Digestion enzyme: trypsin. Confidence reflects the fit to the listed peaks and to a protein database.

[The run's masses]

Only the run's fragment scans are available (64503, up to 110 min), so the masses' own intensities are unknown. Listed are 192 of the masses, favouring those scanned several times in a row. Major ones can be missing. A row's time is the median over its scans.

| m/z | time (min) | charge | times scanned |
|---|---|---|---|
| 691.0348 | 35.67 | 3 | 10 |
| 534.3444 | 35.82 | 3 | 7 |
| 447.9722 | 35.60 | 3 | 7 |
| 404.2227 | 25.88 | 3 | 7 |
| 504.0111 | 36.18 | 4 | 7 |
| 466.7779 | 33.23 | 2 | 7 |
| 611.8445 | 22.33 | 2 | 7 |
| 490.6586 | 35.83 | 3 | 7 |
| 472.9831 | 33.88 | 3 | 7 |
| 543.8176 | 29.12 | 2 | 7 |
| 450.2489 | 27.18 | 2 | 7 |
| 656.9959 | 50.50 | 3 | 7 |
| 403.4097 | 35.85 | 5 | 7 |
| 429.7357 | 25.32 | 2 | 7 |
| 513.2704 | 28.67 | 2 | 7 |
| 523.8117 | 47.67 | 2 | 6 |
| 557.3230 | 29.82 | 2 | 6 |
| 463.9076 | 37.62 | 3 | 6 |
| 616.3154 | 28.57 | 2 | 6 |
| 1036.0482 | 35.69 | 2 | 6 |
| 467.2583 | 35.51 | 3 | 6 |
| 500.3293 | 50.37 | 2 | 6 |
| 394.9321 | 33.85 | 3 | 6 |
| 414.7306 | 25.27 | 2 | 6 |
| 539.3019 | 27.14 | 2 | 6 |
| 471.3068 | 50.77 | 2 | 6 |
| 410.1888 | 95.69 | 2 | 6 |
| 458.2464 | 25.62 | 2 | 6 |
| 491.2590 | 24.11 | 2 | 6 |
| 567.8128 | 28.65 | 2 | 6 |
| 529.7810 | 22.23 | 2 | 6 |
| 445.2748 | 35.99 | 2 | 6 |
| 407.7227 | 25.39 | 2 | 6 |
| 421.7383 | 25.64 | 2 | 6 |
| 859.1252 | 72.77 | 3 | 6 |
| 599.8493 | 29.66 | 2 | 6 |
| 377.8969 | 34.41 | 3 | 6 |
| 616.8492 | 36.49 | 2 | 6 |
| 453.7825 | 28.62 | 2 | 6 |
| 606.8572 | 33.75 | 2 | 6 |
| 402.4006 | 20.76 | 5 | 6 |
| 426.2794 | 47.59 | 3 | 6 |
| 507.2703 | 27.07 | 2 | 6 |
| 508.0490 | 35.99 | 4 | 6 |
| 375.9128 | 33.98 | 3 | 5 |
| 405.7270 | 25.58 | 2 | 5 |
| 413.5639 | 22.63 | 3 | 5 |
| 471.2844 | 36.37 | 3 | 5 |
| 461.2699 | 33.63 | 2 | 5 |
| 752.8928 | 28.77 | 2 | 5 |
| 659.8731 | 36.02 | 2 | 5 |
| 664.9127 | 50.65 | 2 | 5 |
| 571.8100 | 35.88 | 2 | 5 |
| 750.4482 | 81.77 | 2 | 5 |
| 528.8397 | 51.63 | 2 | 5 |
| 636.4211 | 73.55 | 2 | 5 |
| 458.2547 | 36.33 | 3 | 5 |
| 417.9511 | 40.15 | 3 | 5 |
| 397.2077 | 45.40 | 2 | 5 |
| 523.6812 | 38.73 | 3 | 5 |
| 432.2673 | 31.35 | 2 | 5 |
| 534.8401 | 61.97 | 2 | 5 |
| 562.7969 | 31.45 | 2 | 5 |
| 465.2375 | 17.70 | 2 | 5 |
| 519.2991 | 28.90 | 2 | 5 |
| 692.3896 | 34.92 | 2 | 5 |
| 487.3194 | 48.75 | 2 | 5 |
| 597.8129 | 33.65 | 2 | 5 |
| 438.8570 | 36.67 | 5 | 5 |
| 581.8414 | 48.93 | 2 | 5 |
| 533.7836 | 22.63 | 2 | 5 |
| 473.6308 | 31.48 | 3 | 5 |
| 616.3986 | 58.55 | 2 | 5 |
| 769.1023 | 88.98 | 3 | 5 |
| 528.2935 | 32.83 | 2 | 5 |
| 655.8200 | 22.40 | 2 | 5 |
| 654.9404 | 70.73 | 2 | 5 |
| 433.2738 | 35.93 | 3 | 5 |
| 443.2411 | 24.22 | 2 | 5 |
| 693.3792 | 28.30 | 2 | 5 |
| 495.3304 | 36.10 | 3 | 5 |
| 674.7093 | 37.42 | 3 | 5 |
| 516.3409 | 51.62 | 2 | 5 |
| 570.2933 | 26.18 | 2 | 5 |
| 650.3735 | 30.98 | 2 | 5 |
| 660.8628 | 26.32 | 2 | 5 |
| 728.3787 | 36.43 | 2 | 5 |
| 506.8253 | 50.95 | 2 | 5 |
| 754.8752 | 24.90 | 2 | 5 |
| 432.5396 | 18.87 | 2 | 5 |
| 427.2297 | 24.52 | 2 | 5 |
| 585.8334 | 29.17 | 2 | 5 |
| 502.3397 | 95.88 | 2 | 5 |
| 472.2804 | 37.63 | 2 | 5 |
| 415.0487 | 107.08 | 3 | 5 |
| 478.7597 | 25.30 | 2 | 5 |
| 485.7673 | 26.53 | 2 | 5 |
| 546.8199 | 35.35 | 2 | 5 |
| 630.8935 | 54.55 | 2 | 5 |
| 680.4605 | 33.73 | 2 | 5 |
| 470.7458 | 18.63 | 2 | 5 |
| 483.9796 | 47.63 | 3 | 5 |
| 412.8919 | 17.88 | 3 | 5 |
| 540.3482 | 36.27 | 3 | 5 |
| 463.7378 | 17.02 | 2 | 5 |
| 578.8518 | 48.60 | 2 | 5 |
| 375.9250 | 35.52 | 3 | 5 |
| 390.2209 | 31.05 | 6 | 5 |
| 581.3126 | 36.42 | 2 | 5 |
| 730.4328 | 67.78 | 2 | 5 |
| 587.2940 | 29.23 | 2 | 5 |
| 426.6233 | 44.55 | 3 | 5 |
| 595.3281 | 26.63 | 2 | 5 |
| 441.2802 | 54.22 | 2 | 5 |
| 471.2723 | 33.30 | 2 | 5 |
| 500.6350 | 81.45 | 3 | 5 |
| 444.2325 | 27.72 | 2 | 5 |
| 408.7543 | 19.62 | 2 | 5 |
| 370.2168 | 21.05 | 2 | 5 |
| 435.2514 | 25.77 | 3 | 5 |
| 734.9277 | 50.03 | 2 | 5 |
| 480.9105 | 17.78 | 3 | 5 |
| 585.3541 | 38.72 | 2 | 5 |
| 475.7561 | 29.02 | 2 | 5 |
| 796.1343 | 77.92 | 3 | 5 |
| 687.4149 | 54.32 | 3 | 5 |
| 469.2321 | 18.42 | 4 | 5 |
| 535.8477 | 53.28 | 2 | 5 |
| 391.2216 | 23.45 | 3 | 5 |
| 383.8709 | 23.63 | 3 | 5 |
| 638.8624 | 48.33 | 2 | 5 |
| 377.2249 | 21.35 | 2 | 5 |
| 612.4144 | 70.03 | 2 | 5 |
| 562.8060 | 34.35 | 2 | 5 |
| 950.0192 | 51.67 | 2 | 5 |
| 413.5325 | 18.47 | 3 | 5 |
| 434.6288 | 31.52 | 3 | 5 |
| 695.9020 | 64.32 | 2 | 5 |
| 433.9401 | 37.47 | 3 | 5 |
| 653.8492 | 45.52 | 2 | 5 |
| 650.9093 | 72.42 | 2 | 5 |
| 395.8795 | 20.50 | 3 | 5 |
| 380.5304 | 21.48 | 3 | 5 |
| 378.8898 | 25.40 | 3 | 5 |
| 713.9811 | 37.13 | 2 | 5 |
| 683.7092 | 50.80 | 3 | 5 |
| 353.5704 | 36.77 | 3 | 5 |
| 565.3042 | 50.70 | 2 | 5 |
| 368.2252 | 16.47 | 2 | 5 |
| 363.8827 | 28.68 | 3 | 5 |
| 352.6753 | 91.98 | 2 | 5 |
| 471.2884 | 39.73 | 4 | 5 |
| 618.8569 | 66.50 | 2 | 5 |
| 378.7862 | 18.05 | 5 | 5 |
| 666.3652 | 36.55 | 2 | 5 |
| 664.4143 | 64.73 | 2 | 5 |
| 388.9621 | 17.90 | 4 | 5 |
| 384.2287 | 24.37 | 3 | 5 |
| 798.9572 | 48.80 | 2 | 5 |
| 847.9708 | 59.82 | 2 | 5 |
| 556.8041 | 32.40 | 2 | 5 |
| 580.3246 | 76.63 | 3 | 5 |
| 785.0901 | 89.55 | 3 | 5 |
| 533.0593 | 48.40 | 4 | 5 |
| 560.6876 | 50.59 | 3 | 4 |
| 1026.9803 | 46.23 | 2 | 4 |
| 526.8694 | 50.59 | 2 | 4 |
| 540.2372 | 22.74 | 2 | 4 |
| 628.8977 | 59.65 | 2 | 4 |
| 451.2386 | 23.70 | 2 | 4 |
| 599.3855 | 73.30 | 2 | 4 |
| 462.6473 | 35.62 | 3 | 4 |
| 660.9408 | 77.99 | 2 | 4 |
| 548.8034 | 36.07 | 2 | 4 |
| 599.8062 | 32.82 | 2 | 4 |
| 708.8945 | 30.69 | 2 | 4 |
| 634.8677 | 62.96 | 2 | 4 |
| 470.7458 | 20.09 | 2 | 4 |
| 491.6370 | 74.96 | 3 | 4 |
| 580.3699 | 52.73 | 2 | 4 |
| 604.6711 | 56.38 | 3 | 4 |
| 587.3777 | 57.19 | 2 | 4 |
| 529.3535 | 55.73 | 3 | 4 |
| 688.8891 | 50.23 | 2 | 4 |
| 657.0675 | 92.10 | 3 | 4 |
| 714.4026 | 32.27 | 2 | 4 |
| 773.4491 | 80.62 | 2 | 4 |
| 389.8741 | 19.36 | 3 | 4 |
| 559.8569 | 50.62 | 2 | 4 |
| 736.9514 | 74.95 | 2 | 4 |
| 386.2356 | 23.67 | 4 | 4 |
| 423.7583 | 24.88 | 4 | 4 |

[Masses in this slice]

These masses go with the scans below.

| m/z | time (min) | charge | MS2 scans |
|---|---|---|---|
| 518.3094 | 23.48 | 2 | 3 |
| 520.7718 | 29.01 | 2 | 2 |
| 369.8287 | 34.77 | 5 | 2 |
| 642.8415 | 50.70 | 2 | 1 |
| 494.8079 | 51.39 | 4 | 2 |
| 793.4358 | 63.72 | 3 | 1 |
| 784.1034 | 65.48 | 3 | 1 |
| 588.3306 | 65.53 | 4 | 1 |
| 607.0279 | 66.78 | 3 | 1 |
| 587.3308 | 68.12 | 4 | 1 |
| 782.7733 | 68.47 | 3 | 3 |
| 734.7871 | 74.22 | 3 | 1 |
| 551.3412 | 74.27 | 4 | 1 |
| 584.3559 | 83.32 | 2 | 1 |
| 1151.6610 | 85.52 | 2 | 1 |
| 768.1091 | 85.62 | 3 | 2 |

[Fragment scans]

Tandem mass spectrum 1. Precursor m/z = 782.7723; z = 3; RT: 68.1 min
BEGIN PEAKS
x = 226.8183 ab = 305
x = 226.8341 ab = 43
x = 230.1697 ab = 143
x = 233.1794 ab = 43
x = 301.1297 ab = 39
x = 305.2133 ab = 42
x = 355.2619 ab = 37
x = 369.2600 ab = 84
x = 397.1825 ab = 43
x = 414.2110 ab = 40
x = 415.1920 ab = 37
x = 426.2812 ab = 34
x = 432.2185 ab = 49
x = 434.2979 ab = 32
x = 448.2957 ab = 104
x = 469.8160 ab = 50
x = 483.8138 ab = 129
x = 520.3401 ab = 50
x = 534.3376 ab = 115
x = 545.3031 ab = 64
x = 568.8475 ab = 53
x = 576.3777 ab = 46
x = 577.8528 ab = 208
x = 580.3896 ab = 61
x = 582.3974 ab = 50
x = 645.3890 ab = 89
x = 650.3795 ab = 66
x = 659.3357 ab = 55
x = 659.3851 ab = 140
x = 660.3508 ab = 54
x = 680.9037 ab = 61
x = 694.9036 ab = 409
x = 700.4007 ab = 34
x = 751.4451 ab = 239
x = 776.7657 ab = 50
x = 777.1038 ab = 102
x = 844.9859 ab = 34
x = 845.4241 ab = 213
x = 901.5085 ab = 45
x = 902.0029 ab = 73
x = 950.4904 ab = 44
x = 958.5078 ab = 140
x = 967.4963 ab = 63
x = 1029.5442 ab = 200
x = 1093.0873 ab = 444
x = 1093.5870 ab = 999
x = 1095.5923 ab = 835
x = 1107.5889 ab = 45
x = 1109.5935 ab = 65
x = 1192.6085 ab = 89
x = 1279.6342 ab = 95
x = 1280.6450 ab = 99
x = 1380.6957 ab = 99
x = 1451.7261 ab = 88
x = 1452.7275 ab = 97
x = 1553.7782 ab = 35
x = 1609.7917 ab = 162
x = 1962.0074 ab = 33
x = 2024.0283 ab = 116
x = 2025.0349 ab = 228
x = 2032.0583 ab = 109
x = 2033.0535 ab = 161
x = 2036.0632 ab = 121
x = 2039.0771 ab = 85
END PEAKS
Interpreted peaks:
| m/z | ion |
|---|---|
| 432.2185 | y3 +QER |
| 545.3031 | y4 +L |
| 845.4241 | y6 +WN |
| 958.5078 | y7 +I |
| 1029.5442 | y8 +A |
| 1192.6085 | y9 +Y |
| 1279.6342 | y10 +S |
| 1380.6957 | y11 +T |
| 1451.7261 | y12 +A |
| 1609.7917 | y14 +GT |
| 369.2600 | b1^2 +[TMTpro]-K[TMTpro] |
| 448.2957 | b3^2 +GT |
| 483.8138 | b4^2 +A |
| 534.3376 | b5^2 +T |
| 577.8528 | b6^2 +S |
| 659.3851 | b7^2 +Y |
| 694.9036 | b8^2 +A |
| 751.4451 | b9^2 +I |
| 901.5085 | b11^2 +WN |
| 414.2110 | y3-18 |
| 415.1920 | y3-17 |
| 568.8475 | b6-18^2 |
| 650.3795 | b7-18^2 |
| 776.7657 | precursor-18^3 |
| 305.2133 | intact tag |
| 777.1038 | precursor-18^3+i |
| 902.0029 | b11^2+i |
| 1280.6450 | y10+i |
| 1452.7275 | y12+i |
Proposed peptides: {"[TMTpro]-K[TMTpro]GTATSYAIWNLQER": "secure"}

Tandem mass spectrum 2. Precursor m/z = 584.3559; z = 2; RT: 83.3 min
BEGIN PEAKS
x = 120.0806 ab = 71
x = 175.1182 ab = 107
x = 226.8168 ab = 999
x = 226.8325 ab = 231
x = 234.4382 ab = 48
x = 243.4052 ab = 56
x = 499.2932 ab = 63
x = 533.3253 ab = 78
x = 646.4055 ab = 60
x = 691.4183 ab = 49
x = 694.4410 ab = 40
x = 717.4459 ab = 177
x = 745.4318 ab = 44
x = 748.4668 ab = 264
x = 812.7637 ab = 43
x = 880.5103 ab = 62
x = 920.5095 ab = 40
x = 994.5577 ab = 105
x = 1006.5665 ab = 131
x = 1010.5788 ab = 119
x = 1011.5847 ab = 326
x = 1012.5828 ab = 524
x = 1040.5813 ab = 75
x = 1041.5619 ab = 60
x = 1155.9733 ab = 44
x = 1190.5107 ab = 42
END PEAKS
Interpreted peaks:
| m/z | ion |
|---|---|
| 175.1182 | y1 +R |
| 748.4668 | y6 |
| 533.3253 | b2 +[TMTpro]-DL |
| 646.4055 | b3 +L |
| 717.4459 | b4 +A |
| 880.5103 | b5 +Y |
Proposed peptides: {"[TMTpro]-DLLAYLR": "secure"}

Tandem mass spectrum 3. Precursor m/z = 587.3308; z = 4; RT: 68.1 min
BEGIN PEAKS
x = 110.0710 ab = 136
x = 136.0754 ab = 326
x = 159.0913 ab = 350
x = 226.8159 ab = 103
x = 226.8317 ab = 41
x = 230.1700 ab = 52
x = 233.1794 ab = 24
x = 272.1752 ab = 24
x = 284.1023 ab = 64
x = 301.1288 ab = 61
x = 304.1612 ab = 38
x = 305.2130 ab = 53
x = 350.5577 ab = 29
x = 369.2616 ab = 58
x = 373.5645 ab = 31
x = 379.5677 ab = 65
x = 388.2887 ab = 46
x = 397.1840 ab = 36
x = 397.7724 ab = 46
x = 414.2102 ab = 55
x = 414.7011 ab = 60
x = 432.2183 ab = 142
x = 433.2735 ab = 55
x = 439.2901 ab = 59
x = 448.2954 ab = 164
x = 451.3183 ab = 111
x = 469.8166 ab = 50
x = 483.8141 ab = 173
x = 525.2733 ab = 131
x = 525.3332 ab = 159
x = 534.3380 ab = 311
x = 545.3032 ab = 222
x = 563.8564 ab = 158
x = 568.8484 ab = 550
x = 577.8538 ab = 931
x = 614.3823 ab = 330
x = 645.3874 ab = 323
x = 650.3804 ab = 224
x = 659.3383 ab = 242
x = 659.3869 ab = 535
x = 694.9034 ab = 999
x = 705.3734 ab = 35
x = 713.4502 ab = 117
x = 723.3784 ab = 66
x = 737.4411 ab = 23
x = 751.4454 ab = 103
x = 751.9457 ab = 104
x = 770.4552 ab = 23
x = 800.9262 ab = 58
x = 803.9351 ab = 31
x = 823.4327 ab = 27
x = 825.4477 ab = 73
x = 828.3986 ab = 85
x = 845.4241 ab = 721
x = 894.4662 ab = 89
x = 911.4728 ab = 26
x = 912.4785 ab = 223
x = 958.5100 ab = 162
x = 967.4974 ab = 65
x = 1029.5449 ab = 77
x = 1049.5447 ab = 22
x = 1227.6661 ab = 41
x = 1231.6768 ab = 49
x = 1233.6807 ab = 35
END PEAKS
Same neutral mass as scan 1, in a different charge state and at about the same time. Shared peaks include that scan's b7^2, b8^2, b9^2, y3, y4, y6, y7 and y8.
Interpreted peaks:
| m/z | ion |
|---|---|
| 304.1612 | y2 +ER |
| 432.2183 | y3 +Q |
| 545.3032 | y4 +L |
| 845.4241 | y6 +WN |
| 958.5100 | y7 +I |
| 1029.5449 | y8 +A |
| 369.2616 | b1^2 +[TMTpro]-K[TMTpro] |
| 397.7724 | b2^2 +G |
| 448.2954 | b3^2 +T |
| 483.8141 | b4^2 +A |
| 534.3380 | b5^2 +T |
| 577.8538 | b6^2 +S |
| 659.3869 | b7^2 +Y |
| 694.9034 | b8^2 +A |
| 751.4454 | b9^2 +I |
| 414.2102 | y3-18 |
| 828.3986 | y6-17 |
| 414.7011 | y6-17^2 |
| 439.2901 | b3-18^2 |
| 525.3332 | b5-18^2 |
| 568.8484 | b6-18^2 |
| 650.3804 | b7-18^2 |
| 301.1288 | internal-WN |
| 136.0754 | immonium Y |
| 159.0913 | immonium W |
| 305.2130 | intact tag |
| 751.9457 | b9^2+i |
Proposed peptides: {"[TMTpro]-K[TMTpro]GTATSYAIWNLQER": "secure"}
Apparently also in the isolation window: [TMTpro]-MIEFSHVYK[TMTpro] (3+, m/z 588.00): y1 451.3183, y2 614.3823, y3 713.4502, b4 825.4477, b5 912.4785, b6 1049.5447

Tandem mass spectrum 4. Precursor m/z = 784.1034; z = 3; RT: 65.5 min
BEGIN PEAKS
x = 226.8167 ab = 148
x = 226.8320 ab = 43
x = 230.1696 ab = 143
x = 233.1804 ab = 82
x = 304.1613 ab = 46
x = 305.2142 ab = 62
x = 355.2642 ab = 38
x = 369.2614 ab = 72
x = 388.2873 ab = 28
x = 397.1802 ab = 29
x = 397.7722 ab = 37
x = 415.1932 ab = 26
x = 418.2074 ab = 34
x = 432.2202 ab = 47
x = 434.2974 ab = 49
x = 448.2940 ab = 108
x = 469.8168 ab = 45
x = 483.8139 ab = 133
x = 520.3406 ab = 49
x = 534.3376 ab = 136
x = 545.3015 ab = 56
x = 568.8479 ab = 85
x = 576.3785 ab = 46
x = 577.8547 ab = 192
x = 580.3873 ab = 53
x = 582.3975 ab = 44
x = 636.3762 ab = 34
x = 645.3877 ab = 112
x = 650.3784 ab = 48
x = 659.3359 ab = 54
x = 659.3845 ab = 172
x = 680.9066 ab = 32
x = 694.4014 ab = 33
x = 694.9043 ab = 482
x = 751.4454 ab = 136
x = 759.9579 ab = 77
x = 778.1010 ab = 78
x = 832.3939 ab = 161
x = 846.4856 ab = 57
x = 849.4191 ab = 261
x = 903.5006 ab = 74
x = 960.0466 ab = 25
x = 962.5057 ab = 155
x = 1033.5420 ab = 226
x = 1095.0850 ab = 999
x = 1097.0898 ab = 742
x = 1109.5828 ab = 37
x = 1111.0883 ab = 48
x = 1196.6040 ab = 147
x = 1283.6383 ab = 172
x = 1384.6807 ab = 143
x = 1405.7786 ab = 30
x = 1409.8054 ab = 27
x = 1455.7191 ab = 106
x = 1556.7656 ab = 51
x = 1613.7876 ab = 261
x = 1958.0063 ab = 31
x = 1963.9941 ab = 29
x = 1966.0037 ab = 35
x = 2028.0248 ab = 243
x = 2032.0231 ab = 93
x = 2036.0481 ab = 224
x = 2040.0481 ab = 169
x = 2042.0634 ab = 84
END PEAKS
Compared with scan 1, this peptide measures about 3.99 Da heavier. The peaks in common include scan 1's b4^2, b5^2, b6^2, b7^2, b8^2, b9^2, y3 and y4. Moved by the same mass, divided by the ion's charge: that scan's b11^2 to 903.5006, y6 to 849.4191, y7 to 962.5057, y8 to 1033.5420, y9 to 1196.6040.
Interpreted peaks:
| m/z | ion |
|---|---|
| 304.1613 | y2 +ER |
| 432.2202 | y3 +Q |
| 545.3015 | y4 +L |
| 849.4191 | y6 +W[Trp->Kynurenin]N |
| 962.5057 | y7 +I |
| 1033.5420 | y8 +A |
| 1196.6040 | y9 +Y |
| 1283.6383 | y10 +S |
| 1384.6807 | y11 +T |
| 1455.7191 | y12 +A |
| 1556.7656 | y13 +T |
| 1613.7876 | y14 +G |
| 369.2614 | b1^2 +[TMTpro]-K[TMTpro] |
| 397.7722 | b2^2 +G |
| 448.2940 | b3^2 +T |
| 483.8139 | b4^2 +A |
| 534.3376 | b5^2 +T |
| 577.8547 | b6^2 +S |
| 659.3845 | b7^2 +Y |
| 694.9043 | b8^2 +A |
| 751.4454 | b9^2 +I |
| 846.4856 | b10^2 +W[Trp->Kynurenin] |
| 903.5006 | b11^2 +N |
| 960.0466 | b12^2 +L |
| 415.1932 | y3-17 |
| 832.3939 | y6-17 |
| 568.8479 | b6-18^2 |
| 650.3784 | b7-18^2 |
| 778.1010 | precursor-18^3 |
| 418.2074 | internal-IW[Trp->Kynurenin]N |
| 305.2142 | intact tag |
Proposed peptides: {"[TMTpro]-K[TMTpro]GTATSYAIW[Trp->Kynurenin]NLQER": "probable"}

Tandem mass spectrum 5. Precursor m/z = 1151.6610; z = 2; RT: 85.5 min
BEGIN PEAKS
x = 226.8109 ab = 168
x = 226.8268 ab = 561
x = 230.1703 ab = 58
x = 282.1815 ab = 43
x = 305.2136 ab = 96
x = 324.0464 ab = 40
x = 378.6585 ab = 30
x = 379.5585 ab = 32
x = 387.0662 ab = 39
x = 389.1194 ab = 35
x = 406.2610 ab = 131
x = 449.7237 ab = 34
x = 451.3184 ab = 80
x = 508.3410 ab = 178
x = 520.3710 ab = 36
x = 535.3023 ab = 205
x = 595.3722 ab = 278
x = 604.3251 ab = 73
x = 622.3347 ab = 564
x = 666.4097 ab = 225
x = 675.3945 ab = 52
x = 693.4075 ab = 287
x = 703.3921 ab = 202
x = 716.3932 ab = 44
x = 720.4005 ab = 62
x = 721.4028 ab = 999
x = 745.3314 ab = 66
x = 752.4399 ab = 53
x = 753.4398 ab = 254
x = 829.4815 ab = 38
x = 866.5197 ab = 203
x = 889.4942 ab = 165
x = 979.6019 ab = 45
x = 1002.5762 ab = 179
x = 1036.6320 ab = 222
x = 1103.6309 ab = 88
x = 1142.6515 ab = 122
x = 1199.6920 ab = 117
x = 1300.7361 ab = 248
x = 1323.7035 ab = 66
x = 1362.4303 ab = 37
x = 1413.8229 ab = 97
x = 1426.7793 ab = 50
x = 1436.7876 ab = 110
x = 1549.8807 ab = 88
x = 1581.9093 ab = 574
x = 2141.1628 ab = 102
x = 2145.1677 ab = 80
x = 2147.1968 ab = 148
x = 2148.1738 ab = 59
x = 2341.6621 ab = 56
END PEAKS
Interpreted peaks:
| m/z | ion |
|---|---|
| 451.3184 | y1 +K[TMTpro] |
| 508.3410 | y2 +G |
| 595.3722 | y3 +S |
| 666.4097 | y4 +A |
| 753.4398 | y5 +S |
| 866.5197 | y6 +L |
| 979.6019 | y7 +L |
| 1036.6320 | y8 +G |
| 1199.6920 | y9 +Y |
| 1300.7361 | y10 +T |
| 1413.8229 | y11 +I |
| 1581.9093 | y13 +PA |
| 406.2610 | b1 +[TMTpro]-T |
| 535.3023 | b2 +E |
| 622.3347 | b3 +S |
| 721.4028 | b4 +V |
| 889.4942 | b6 +PA |
| 1002.5762 | b7 +I |
| 1103.6309 | b8 +T |
| 1323.7035 | b10 +YG |
| 1436.7876 | b11 +L |
| 1549.8807 | b12 +L |
| 604.3251 | b3-18 |
| 703.3921 | b4-18 |
| 693.4075 | a4 |
| 1142.6515 | precursor-18^2 |
| 282.1815 | internal-PAI |
| 305.2136 | intact tag |
Proposed peptides: {"[TMTpro]-TESVPAITYGLLSASGK[TMTpro]": "secure"}

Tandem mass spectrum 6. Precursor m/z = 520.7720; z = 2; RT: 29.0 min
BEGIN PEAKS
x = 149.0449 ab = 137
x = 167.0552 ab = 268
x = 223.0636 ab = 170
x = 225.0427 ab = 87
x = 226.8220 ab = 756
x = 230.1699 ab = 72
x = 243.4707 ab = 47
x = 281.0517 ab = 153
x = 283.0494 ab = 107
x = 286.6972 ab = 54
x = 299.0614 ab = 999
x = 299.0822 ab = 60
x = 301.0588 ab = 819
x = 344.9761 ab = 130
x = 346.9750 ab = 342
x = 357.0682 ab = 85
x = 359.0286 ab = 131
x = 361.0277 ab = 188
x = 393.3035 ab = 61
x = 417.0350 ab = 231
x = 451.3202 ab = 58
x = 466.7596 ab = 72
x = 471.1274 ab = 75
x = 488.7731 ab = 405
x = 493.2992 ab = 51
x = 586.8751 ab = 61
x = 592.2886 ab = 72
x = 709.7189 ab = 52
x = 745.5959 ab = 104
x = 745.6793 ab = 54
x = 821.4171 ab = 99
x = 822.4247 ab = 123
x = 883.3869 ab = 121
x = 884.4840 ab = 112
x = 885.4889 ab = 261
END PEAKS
Interpreted peaks: nothing assigned
Proposed peptides: no confident match

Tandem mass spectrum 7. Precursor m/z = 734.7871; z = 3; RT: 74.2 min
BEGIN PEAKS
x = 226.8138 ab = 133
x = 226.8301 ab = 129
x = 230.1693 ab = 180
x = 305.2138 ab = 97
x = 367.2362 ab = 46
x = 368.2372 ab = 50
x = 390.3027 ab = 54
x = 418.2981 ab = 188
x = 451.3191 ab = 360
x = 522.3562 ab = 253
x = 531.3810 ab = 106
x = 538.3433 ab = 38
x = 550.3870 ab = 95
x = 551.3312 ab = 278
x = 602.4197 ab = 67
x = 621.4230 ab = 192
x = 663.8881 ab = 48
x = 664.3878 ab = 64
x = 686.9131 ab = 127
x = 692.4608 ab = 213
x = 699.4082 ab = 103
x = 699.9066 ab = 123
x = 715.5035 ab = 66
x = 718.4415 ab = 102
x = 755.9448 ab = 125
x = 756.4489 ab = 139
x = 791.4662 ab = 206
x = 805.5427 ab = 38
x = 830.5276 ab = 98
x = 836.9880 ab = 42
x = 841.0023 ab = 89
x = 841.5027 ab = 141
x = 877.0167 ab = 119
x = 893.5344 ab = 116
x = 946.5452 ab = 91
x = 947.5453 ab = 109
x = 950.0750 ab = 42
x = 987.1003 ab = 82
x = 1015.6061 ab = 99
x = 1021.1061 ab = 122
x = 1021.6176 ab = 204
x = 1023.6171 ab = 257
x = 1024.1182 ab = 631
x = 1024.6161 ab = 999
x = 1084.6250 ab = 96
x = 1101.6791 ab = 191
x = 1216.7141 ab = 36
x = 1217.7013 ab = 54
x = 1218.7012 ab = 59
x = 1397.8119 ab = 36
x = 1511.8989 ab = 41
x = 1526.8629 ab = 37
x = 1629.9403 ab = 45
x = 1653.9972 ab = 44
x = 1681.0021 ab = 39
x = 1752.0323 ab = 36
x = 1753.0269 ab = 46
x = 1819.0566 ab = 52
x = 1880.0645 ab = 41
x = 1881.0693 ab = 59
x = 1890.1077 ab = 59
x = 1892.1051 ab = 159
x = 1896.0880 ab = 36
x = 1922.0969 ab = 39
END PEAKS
Interpreted peaks:
| m/z | ion |
|---|---|
| 451.3191 | y1 +K[TMTpro] |
| 522.3562 | y2 +A |
| 621.4230 | y3 +V |
| 692.4608 | y4 +A |
| 805.5427 | y5 +I |
| 1216.7141 | y9 |
| 686.9131 | y10^2 +R |
| 418.2981 | b1 +[TMTpro]-L |
| 531.3810 | b2 +L |
| 602.4197 | b3 +A |
| 715.5035 | b4 +I |
| 830.5276 | b5 +D |
| 551.3312 | b7^2 +RD |
| 663.8881 | b9^2 +PQ |
| 1397.8119 | b10 +A |
| 699.4082 | b10^2 |
| 755.9448 | b11^2 +I |
| 791.4662 | b12^2 +A |
| 1681.0021 | b13 +V |
| 841.0023 | b13^2 |
| 1752.0323 | b14 +A |
| 1084.6250 | b7-17 |
| 390.3027 | a1 |
| 1101.6791 | precursor^2 |
| 305.2138 | intact tag |
| 664.3878 | b9^2+i |
| 699.9066 | b10^2+i |
| 756.4489 | b11^2+i |
| 841.5027 | b13^2+i |
| 1753.0269 | b14+i |
Proposed peptides: {"[TMTpro]-LLAIDRDPQAIAVAK[TMTpro]": "secure"}

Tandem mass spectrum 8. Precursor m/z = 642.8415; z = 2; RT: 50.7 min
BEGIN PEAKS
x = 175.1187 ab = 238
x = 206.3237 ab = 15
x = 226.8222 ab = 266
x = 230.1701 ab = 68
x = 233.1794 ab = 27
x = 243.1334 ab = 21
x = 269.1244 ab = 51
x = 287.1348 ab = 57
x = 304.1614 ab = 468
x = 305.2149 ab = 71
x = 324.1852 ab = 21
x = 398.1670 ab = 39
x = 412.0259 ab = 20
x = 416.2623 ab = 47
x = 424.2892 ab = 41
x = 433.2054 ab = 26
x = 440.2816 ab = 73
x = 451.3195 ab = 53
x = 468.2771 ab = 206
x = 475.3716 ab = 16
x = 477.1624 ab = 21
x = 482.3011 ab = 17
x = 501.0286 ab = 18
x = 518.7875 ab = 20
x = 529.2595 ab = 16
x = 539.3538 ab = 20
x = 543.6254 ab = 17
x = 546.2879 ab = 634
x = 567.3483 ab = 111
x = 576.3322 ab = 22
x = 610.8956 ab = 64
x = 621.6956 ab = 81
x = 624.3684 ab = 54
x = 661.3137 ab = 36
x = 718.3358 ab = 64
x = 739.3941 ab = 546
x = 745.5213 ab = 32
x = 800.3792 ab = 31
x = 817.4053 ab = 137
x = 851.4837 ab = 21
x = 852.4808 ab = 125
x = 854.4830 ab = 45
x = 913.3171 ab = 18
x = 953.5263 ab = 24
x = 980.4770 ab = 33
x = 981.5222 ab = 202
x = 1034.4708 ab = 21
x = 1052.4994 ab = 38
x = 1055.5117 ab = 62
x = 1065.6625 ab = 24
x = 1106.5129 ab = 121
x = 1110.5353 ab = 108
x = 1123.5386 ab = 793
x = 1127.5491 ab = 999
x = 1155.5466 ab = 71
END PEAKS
Interpreted peaks:
| m/z | ion |
|---|---|
| 175.1187 | y1 +R |
| 304.1614 | y2 +E |
| 433.2054 | y3 +E |
| 546.2879 | y4 +L |
| 661.3137 | y5 +D |
| 718.3358 | y6 +G |
| 817.4053 | y7 +V |
| 468.2771 | b1 +[TMTpro]-Y |
| 567.3483 | b2 +V |
| 624.3684 | b3 +G |
| 739.3941 | b4 +D |
| 852.4808 | b5 +L |
| 981.5222 | b6 +E |
| 287.1348 | y2-17 |
| 529.2595 | y4-17 |
| 800.3792 | y7-17 |
| 440.2816 | a1 |
| 539.3538 | a2 |
| 953.5263 | a6 |
| 243.1334 | internal-LE |
| 305.2149 | intact tag |
Proposed peptides: {"[TMTpro]-YVGDLEER": "secure"}

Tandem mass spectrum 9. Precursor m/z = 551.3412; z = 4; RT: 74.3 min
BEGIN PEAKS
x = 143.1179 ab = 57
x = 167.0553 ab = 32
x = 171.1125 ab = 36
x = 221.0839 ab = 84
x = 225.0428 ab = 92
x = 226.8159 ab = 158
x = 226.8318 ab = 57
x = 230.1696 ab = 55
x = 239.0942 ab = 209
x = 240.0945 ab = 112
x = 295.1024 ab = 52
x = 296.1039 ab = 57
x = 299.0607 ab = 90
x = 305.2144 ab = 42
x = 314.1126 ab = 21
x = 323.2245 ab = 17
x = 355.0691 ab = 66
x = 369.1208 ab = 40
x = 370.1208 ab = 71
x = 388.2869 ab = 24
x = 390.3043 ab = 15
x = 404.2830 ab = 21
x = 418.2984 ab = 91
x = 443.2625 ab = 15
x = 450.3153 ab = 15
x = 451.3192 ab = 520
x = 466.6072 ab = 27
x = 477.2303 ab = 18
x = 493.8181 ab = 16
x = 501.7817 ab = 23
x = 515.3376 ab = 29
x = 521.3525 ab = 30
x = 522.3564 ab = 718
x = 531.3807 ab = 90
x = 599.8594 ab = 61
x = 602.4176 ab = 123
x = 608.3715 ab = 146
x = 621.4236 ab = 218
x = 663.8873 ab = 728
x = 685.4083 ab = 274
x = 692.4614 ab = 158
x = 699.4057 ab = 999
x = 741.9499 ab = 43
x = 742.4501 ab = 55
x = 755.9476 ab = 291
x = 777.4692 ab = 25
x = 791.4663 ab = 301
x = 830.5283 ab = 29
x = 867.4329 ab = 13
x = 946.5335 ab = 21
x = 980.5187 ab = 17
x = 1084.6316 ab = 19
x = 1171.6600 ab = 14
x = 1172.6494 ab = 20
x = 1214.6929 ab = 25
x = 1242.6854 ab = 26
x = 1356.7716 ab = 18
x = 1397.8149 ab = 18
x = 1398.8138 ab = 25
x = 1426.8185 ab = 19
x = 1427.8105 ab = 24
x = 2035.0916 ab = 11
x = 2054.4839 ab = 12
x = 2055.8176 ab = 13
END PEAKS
Same neutral mass as scan 7, at another charge and at about the same time. Shared peaks include that scan's b10, b10^2, b11^2, b12^2, y1, y2, y3 and y4.
Interpreted peaks:
| m/z | ion |
|---|---|
| 451.3192 | y1 +K[TMTpro] |
| 522.3564 | y2 +A |
| 621.4236 | y3 +V |
| 692.4614 | y4 +A |
| 418.2984 | b1 +[TMTpro]-L |
| 531.3807 | b2 +L |
| 602.4176 | b3 +A |
| 830.5283 | b5 +ID |
| 493.8181 | b6^2 +R |
| 599.8594 | b8^2 +DP |
| 663.8873 | b9^2 +Q |
| 1397.8149 | b10 +A |
| 699.4057 | b10^2 |
| 755.9476 | b11^2 +I |
| 791.4663 | b12^2 +A |
| 1084.6316 | b7-17 |
| 390.3043 | a1 |
| 143.1179 | internal-AV-28 |
| 171.1125 | internal-AV |
| 305.2144 | intact tag |
| 1398.8138 | b10+i |
Proposed peptides: {"[TMTpro]-LLAIDRDPQAIAVAK[TMTpro]": "secure"}

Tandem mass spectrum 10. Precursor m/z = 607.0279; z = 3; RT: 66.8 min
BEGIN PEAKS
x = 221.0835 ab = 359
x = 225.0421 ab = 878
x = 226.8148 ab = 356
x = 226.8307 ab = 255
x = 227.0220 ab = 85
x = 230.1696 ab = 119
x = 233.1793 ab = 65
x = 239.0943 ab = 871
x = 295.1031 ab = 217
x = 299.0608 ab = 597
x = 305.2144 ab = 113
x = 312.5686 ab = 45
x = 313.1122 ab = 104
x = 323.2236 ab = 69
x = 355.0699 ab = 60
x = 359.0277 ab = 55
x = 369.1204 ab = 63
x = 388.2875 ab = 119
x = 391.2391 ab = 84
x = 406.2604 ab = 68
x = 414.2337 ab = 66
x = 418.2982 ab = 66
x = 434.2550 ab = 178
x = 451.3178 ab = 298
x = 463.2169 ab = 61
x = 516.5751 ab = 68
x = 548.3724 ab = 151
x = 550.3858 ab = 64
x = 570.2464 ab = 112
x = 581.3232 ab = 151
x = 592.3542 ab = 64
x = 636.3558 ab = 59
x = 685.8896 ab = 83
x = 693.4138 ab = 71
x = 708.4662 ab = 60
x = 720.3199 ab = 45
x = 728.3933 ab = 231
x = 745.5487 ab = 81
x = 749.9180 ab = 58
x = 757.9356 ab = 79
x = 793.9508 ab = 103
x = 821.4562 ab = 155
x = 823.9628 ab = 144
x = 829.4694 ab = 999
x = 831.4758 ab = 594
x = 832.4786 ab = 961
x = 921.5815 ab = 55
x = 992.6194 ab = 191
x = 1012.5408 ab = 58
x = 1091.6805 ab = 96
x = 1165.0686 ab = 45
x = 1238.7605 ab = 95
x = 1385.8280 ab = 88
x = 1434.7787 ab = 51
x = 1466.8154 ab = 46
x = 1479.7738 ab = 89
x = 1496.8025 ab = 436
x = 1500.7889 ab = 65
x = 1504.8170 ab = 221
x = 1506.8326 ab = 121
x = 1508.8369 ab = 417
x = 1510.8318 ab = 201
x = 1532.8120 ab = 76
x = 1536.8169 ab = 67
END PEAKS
Interpreted peaks:
| m/z | ion |
|---|---|
| 708.4662 | y3 +TK[TMTpro]R |
| 921.5815 | y5 +NV |
| 992.6194 | y6 +A |
| 1091.6805 | y7 +V |
| 1238.7605 | y8 +F |
| 1385.8280 | y9 +F |
| 693.4138 | y9^2 |
| 434.2550 | b1 +[TMTpro]-E |
| 581.3232 | b2 +F |
| 728.3933 | b3 +F |
| 1012.5408 | b6 +VAN |
| 406.2604 | a1 |
| 305.2144 | intact tag |
Proposed peptides: {"[TMTpro]-EFFVANVTK[TMTpro]R": "probable"}

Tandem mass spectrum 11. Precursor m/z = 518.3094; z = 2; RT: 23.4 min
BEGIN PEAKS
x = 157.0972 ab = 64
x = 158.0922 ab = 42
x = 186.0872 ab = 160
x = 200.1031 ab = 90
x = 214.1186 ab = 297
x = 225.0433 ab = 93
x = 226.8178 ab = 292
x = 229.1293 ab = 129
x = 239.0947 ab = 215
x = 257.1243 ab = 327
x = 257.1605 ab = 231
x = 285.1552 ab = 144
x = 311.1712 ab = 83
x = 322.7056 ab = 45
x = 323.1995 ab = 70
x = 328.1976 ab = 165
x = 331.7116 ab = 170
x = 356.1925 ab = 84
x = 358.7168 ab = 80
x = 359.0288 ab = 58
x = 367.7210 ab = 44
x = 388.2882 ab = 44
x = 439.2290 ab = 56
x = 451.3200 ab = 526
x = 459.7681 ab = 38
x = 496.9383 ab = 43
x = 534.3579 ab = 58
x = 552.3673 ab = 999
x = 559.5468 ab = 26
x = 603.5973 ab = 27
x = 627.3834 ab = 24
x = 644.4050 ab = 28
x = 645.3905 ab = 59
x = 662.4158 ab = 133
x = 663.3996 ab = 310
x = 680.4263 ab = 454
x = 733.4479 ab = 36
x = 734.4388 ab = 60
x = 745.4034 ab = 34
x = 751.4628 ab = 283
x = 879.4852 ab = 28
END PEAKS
Interpreted peaks:
| m/z | ion |
|---|---|
| 451.3200 | y1 +K[TMTpro] |
| 552.3673 | y2 +T |
| 680.4263 | y3 +Q |
| 751.4628 | y4 +A |
| 157.0972 | b2 +VG |
| 214.1186 | b3 +G |
| 285.1552 | b4 +A |
| 356.1925 | b5 +A |
| 534.3579 | y2-18 |
| 662.4158 | y3-18 |
| 663.3996 | y3-17 |
| 733.4479 | y4-18 |
| 734.4388 | y4-17 |
| 367.7210 | y4-17^2 |
| 459.7681 | y7-18^2 |
| 257.1605 | a4 |
| 328.1976 | a5 |
| 186.0872 | internal-GGA |
| 200.1031 | internal-AQ |
| 257.1243 | internal-GGAA |
Proposed peptides: {"VGGAAQTK[TMTpro]": "secure"}

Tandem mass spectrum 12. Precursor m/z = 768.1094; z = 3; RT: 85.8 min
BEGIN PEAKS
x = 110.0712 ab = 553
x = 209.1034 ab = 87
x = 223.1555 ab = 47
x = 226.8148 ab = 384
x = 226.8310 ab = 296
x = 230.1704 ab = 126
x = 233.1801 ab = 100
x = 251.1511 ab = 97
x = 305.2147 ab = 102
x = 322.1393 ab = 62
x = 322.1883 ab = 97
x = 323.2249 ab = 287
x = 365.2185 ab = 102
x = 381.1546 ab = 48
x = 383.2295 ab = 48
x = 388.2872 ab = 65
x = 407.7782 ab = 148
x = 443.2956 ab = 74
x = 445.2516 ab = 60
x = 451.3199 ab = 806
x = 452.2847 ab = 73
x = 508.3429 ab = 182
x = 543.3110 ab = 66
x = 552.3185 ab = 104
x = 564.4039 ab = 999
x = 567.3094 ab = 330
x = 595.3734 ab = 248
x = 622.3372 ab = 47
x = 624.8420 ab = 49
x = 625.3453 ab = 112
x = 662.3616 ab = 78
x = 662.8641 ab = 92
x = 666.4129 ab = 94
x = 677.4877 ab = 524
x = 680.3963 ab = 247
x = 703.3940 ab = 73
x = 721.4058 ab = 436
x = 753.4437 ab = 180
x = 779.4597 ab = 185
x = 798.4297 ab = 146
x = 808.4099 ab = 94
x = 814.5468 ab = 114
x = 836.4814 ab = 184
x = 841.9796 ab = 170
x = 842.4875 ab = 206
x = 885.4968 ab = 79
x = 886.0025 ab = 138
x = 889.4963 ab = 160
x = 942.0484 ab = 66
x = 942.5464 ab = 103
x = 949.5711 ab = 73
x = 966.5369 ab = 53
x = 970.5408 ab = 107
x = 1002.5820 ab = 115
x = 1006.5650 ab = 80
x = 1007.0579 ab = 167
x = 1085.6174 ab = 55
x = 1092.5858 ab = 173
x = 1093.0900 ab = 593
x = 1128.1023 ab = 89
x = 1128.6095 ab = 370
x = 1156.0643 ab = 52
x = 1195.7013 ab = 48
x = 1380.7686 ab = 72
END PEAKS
The same neutral mass as scan 5, in a different charge state and at about the same time. Shared peaks include scan 5's b4, b6, b7, y1, y2, y3, y4 and y5.
Interpreted peaks:
| m/z | ion |
|---|---|
| 451.3199 | y1 +K[TMTpro] |
| 508.3429 | y2 +G |
| 595.3734 | y3 +S |
| 666.4129 | y4 +A |
| 753.4437 | y5 +S |
| 622.3372 | b3 +[TMTpro]-TES |
| 721.4058 | b4 +V |
| 889.4963 | b6 +PA |
| 1002.5820 | b7 +I |
| 703.3940 | b4-18 |
| 1085.6174 | b8-18 |
| 322.1393 | internal-TYG |
| 383.2295 | internal-PAIT |
| 305.2147 | intact tag |
Proposed peptides: {"[TMTpro]-TESVPAITYGLLSASGK[TMTpro]": "secure"}

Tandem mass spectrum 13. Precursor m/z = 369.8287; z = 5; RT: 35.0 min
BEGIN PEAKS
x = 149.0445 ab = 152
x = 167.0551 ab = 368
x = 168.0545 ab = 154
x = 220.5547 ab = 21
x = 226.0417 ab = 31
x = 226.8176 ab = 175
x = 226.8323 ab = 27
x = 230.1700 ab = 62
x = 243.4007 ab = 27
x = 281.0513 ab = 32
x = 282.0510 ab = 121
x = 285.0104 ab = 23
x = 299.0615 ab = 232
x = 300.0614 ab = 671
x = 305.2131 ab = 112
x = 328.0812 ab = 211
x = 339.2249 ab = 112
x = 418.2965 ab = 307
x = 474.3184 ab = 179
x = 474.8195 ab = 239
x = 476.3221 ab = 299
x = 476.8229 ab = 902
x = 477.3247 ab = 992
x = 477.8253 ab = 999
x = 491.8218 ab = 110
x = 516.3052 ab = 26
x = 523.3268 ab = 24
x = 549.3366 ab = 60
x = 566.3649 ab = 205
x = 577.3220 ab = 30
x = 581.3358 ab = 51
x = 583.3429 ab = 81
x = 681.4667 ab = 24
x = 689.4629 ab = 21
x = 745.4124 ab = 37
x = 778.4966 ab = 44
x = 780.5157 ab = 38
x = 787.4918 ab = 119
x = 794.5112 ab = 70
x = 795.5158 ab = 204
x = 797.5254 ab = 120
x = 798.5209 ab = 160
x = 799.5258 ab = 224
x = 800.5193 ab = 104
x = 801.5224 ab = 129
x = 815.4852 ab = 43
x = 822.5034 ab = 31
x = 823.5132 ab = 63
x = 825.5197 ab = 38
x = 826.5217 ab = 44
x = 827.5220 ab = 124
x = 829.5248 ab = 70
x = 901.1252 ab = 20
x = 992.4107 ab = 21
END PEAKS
Interpreted peaks: nothing assigned
Proposed peptides: unassigned

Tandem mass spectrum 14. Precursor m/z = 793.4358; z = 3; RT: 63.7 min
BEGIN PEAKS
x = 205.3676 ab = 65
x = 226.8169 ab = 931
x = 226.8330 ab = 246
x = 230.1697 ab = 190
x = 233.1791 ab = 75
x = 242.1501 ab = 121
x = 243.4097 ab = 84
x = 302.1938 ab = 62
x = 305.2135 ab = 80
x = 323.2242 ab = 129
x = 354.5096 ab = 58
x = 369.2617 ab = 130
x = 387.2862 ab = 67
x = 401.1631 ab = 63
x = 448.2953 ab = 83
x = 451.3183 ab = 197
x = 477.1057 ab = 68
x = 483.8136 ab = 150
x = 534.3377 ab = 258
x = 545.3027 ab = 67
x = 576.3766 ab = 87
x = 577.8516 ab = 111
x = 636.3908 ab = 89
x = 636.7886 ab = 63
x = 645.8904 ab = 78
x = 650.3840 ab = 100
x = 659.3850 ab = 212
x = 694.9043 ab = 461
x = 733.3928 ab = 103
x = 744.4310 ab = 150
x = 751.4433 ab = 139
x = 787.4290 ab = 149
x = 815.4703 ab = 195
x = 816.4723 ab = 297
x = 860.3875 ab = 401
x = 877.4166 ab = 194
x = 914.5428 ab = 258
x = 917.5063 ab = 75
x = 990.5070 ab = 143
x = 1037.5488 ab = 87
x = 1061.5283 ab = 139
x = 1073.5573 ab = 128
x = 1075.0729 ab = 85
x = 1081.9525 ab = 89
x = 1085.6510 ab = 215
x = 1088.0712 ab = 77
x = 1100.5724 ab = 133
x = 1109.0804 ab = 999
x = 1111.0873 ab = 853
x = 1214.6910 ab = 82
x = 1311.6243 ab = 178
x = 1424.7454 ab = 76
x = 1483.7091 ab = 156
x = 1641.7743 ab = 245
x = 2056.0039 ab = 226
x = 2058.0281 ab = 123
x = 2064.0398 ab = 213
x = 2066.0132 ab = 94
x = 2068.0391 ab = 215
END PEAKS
Against scan 1, the neutral mass is about 31.99 Da heavier. Shared peaks include scan 1's b3^2, b4^2, b5^2, b6^2, b7^2, b8^2, b9^2 and y4. Moved by the same mass, divided by the ion's charge: scan 1's b11^2 to 917.5063, y6 to 877.4166, y7 to 990.5070, y8 to 1061.5283, y10 to 1311.6243.
Interpreted peaks:
| m/z | ion |
|---|---|
| 545.3027 | y4 |
| 877.4166 | y6 +W[Dioxidation]N |
| 990.5070 | y7 +I |
| 1061.5283 | y8 +A |
| 1311.6243 | y10 +SY |
| 1483.7091 | y12 +AT |
| 1641.7743 | y14 +GT |
| 369.2617 | b1^2 +[TMTpro]-K[TMTpro] |
| 448.2953 | b3^2 +GT |
| 483.8136 | b4^2 +A |
| 534.3377 | b5^2 +T |
| 577.8516 | b6^2 +S |
| 659.3850 | b7^2 +Y |
| 694.9043 | b8^2 +A |
| 751.4433 | b9^2 +I |
| 917.5063 | b11^2 +W[Dioxidation]N |
| 860.3875 | y6-17 |
| 650.3840 | b7-18^2 |
| 787.4290 | precursor-18^3 |
| 305.2135 | intact tag |
Proposed peptides: {"[TMTpro]-K[TMTpro]GTATSYAIW[Dioxidation]NLQER": "probable"}

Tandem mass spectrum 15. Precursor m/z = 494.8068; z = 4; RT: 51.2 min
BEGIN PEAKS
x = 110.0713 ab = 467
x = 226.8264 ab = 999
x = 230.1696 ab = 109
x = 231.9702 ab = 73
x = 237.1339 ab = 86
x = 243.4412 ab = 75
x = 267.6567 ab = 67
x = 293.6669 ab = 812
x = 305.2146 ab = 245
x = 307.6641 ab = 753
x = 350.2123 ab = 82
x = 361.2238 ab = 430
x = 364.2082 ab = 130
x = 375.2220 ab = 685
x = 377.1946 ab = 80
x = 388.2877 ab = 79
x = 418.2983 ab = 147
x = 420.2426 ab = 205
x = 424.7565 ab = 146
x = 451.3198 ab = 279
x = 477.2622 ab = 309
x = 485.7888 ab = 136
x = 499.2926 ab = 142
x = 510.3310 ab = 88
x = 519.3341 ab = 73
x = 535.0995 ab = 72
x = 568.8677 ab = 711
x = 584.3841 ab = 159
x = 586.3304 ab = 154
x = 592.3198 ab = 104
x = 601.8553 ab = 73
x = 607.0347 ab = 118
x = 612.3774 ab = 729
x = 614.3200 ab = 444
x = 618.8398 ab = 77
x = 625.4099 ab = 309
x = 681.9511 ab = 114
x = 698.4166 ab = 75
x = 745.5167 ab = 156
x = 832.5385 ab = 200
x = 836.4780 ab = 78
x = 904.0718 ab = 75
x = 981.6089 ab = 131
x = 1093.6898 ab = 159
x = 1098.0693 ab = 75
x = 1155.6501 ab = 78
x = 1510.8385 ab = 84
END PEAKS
Interpreted peaks:
| m/z | ion |
|---|---|
| 451.3198 | y1 +K[TMTpro] |
| 519.3341 | y4^2 +N[Ammonia-loss]GK[TMTpro] |
| 568.8677 | y5^2 +V |
| 625.4099 | y6^2 +I |
| 681.9511 | y7^2 +L |
| 420.2426 | b1 +[TMTpro]-D |
| 477.2622 | b2 +G |
| 614.3200 | b3 +H |
| 307.6641 | b3^2 |
| 364.2082 | b4^2 +L |
| 586.3304 | a3 |
| 110.0713 | immonium H |
| 305.2146 | intact tag |
Proposed peptides: {"[TMTpro]-DGHLIVN[Ammonia-loss]GK[TMTpro]K[TMTpro]": "favoured"}

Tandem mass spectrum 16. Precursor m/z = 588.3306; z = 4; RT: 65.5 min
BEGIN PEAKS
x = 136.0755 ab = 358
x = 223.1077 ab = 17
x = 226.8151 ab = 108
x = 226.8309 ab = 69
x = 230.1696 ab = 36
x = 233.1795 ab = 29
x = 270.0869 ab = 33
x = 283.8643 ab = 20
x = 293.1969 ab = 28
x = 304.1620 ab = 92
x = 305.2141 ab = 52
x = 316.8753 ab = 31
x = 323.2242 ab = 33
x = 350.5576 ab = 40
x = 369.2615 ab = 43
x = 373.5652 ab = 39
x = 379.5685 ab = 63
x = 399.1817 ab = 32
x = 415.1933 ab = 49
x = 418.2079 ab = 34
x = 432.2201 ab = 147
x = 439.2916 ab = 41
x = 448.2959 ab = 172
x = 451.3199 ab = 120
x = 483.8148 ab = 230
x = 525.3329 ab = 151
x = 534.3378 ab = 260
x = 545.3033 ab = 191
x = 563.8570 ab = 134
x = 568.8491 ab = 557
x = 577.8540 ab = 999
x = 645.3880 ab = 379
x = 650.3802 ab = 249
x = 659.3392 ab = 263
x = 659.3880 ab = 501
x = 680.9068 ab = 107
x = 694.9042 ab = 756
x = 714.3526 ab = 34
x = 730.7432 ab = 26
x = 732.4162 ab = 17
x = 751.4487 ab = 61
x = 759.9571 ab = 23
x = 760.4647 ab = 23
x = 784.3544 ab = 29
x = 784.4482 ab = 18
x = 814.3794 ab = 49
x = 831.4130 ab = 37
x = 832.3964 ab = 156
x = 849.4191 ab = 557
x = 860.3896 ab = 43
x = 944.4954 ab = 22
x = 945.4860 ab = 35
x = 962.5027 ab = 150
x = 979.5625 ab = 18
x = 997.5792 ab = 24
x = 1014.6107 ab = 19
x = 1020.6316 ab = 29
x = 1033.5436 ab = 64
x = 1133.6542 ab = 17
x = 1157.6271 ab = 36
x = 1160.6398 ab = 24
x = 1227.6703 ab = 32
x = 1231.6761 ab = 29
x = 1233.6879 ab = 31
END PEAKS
Same neutral mass as scan 4, at another charge and at about the same time. Shared peaks include scan 4's b8^2, b9^2, y2, y3, y4, y6, y7 and y8.
Interpreted peaks:
| m/z | ion |
|---|---|
| 304.1620 | y2 +ER |
| 432.2201 | y3 +Q |
| 545.3033 | y4 +L |
| 849.4191 | y6 +W[Trp->Kynurenin]N |
| 962.5027 | y7 +I |
| 1033.5436 | y8 +A |
| 369.2615 | b1^2 +[TMTpro]-K[TMTpro] |
| 448.2959 | b3^2 +GT |
| 483.8148 | b4^2 +A |
| 534.3378 | b5^2 +T |
| 577.8540 | b6^2 +S |
| 659.3880 | b7^2 +Y |
| 694.9042 | b8^2 +A |
| 751.4487 | b9^2 +I |
| 415.1933 | y3-17 |
| 831.4130 | y6-18 |
| 832.3964 | y6-17 |
| 944.4954 | y7-18 |
| 945.4860 | y7-17 |
| 439.2916 | b3-18^2 |
| 525.3329 | b5-18^2 |
| 568.8491 | b6-18^2 |
| 650.3802 | b7-18^2 |
| 418.2079 | internal-IW[Trp->Kynurenin]N |
| 136.0755 | immonium Y |
| 305.2141 | intact tag |
Proposed peptides: {"[TMTpro]-K[TMTpro]GTATSYAIW[Trp->Kynurenin]NLQER": "probable"}

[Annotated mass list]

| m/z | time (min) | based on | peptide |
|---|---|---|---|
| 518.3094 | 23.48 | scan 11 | VGGAAQTK[TMTpro] |
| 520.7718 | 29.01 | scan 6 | unassigned |
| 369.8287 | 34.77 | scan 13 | unassigned |
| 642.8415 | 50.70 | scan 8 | [TMTpro]-YVGDLEER |
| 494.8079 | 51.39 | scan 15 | [TMTpro]-DGHLIVN[Ammonia-loss]GK[TMTpro]K[TMTpro] (uncertain) |
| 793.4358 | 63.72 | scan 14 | [TMTpro]-K[TMTpro]GTATSYAIW[Dioxidation]NLQER |
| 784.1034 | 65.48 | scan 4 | [TMTpro]-K[TMTpro]GTATSYAIW[Trp->Kynurenin]NLQER |
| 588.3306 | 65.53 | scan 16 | [TMTpro]-K[TMTpro]GTATSYAIW[Trp->Kynurenin]NLQER |
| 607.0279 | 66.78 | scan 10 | [TMTpro]-EFFVANVTK[TMTpro]R |
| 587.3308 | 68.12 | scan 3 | [TMTpro]-K[TMTpro]GTATSYAIWNLQER |
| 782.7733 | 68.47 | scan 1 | [TMTpro]-K[TMTpro]GTATSYAIWNLQER |
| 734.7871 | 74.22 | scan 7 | [TMTpro]-LLAIDRDPQAIAVAK[TMTpro] |
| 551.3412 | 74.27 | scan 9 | [TMTpro]-LLAIDRDPQAIAVAK[TMTpro] |
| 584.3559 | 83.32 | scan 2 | [TMTpro]-DLLAYLR |
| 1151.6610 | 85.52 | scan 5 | [TMTpro]-TESVPAITYGLLSASGK[TMTpro] |
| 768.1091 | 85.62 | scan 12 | [TMTpro]-TESVPAITYGLLSASGK[TMTpro] |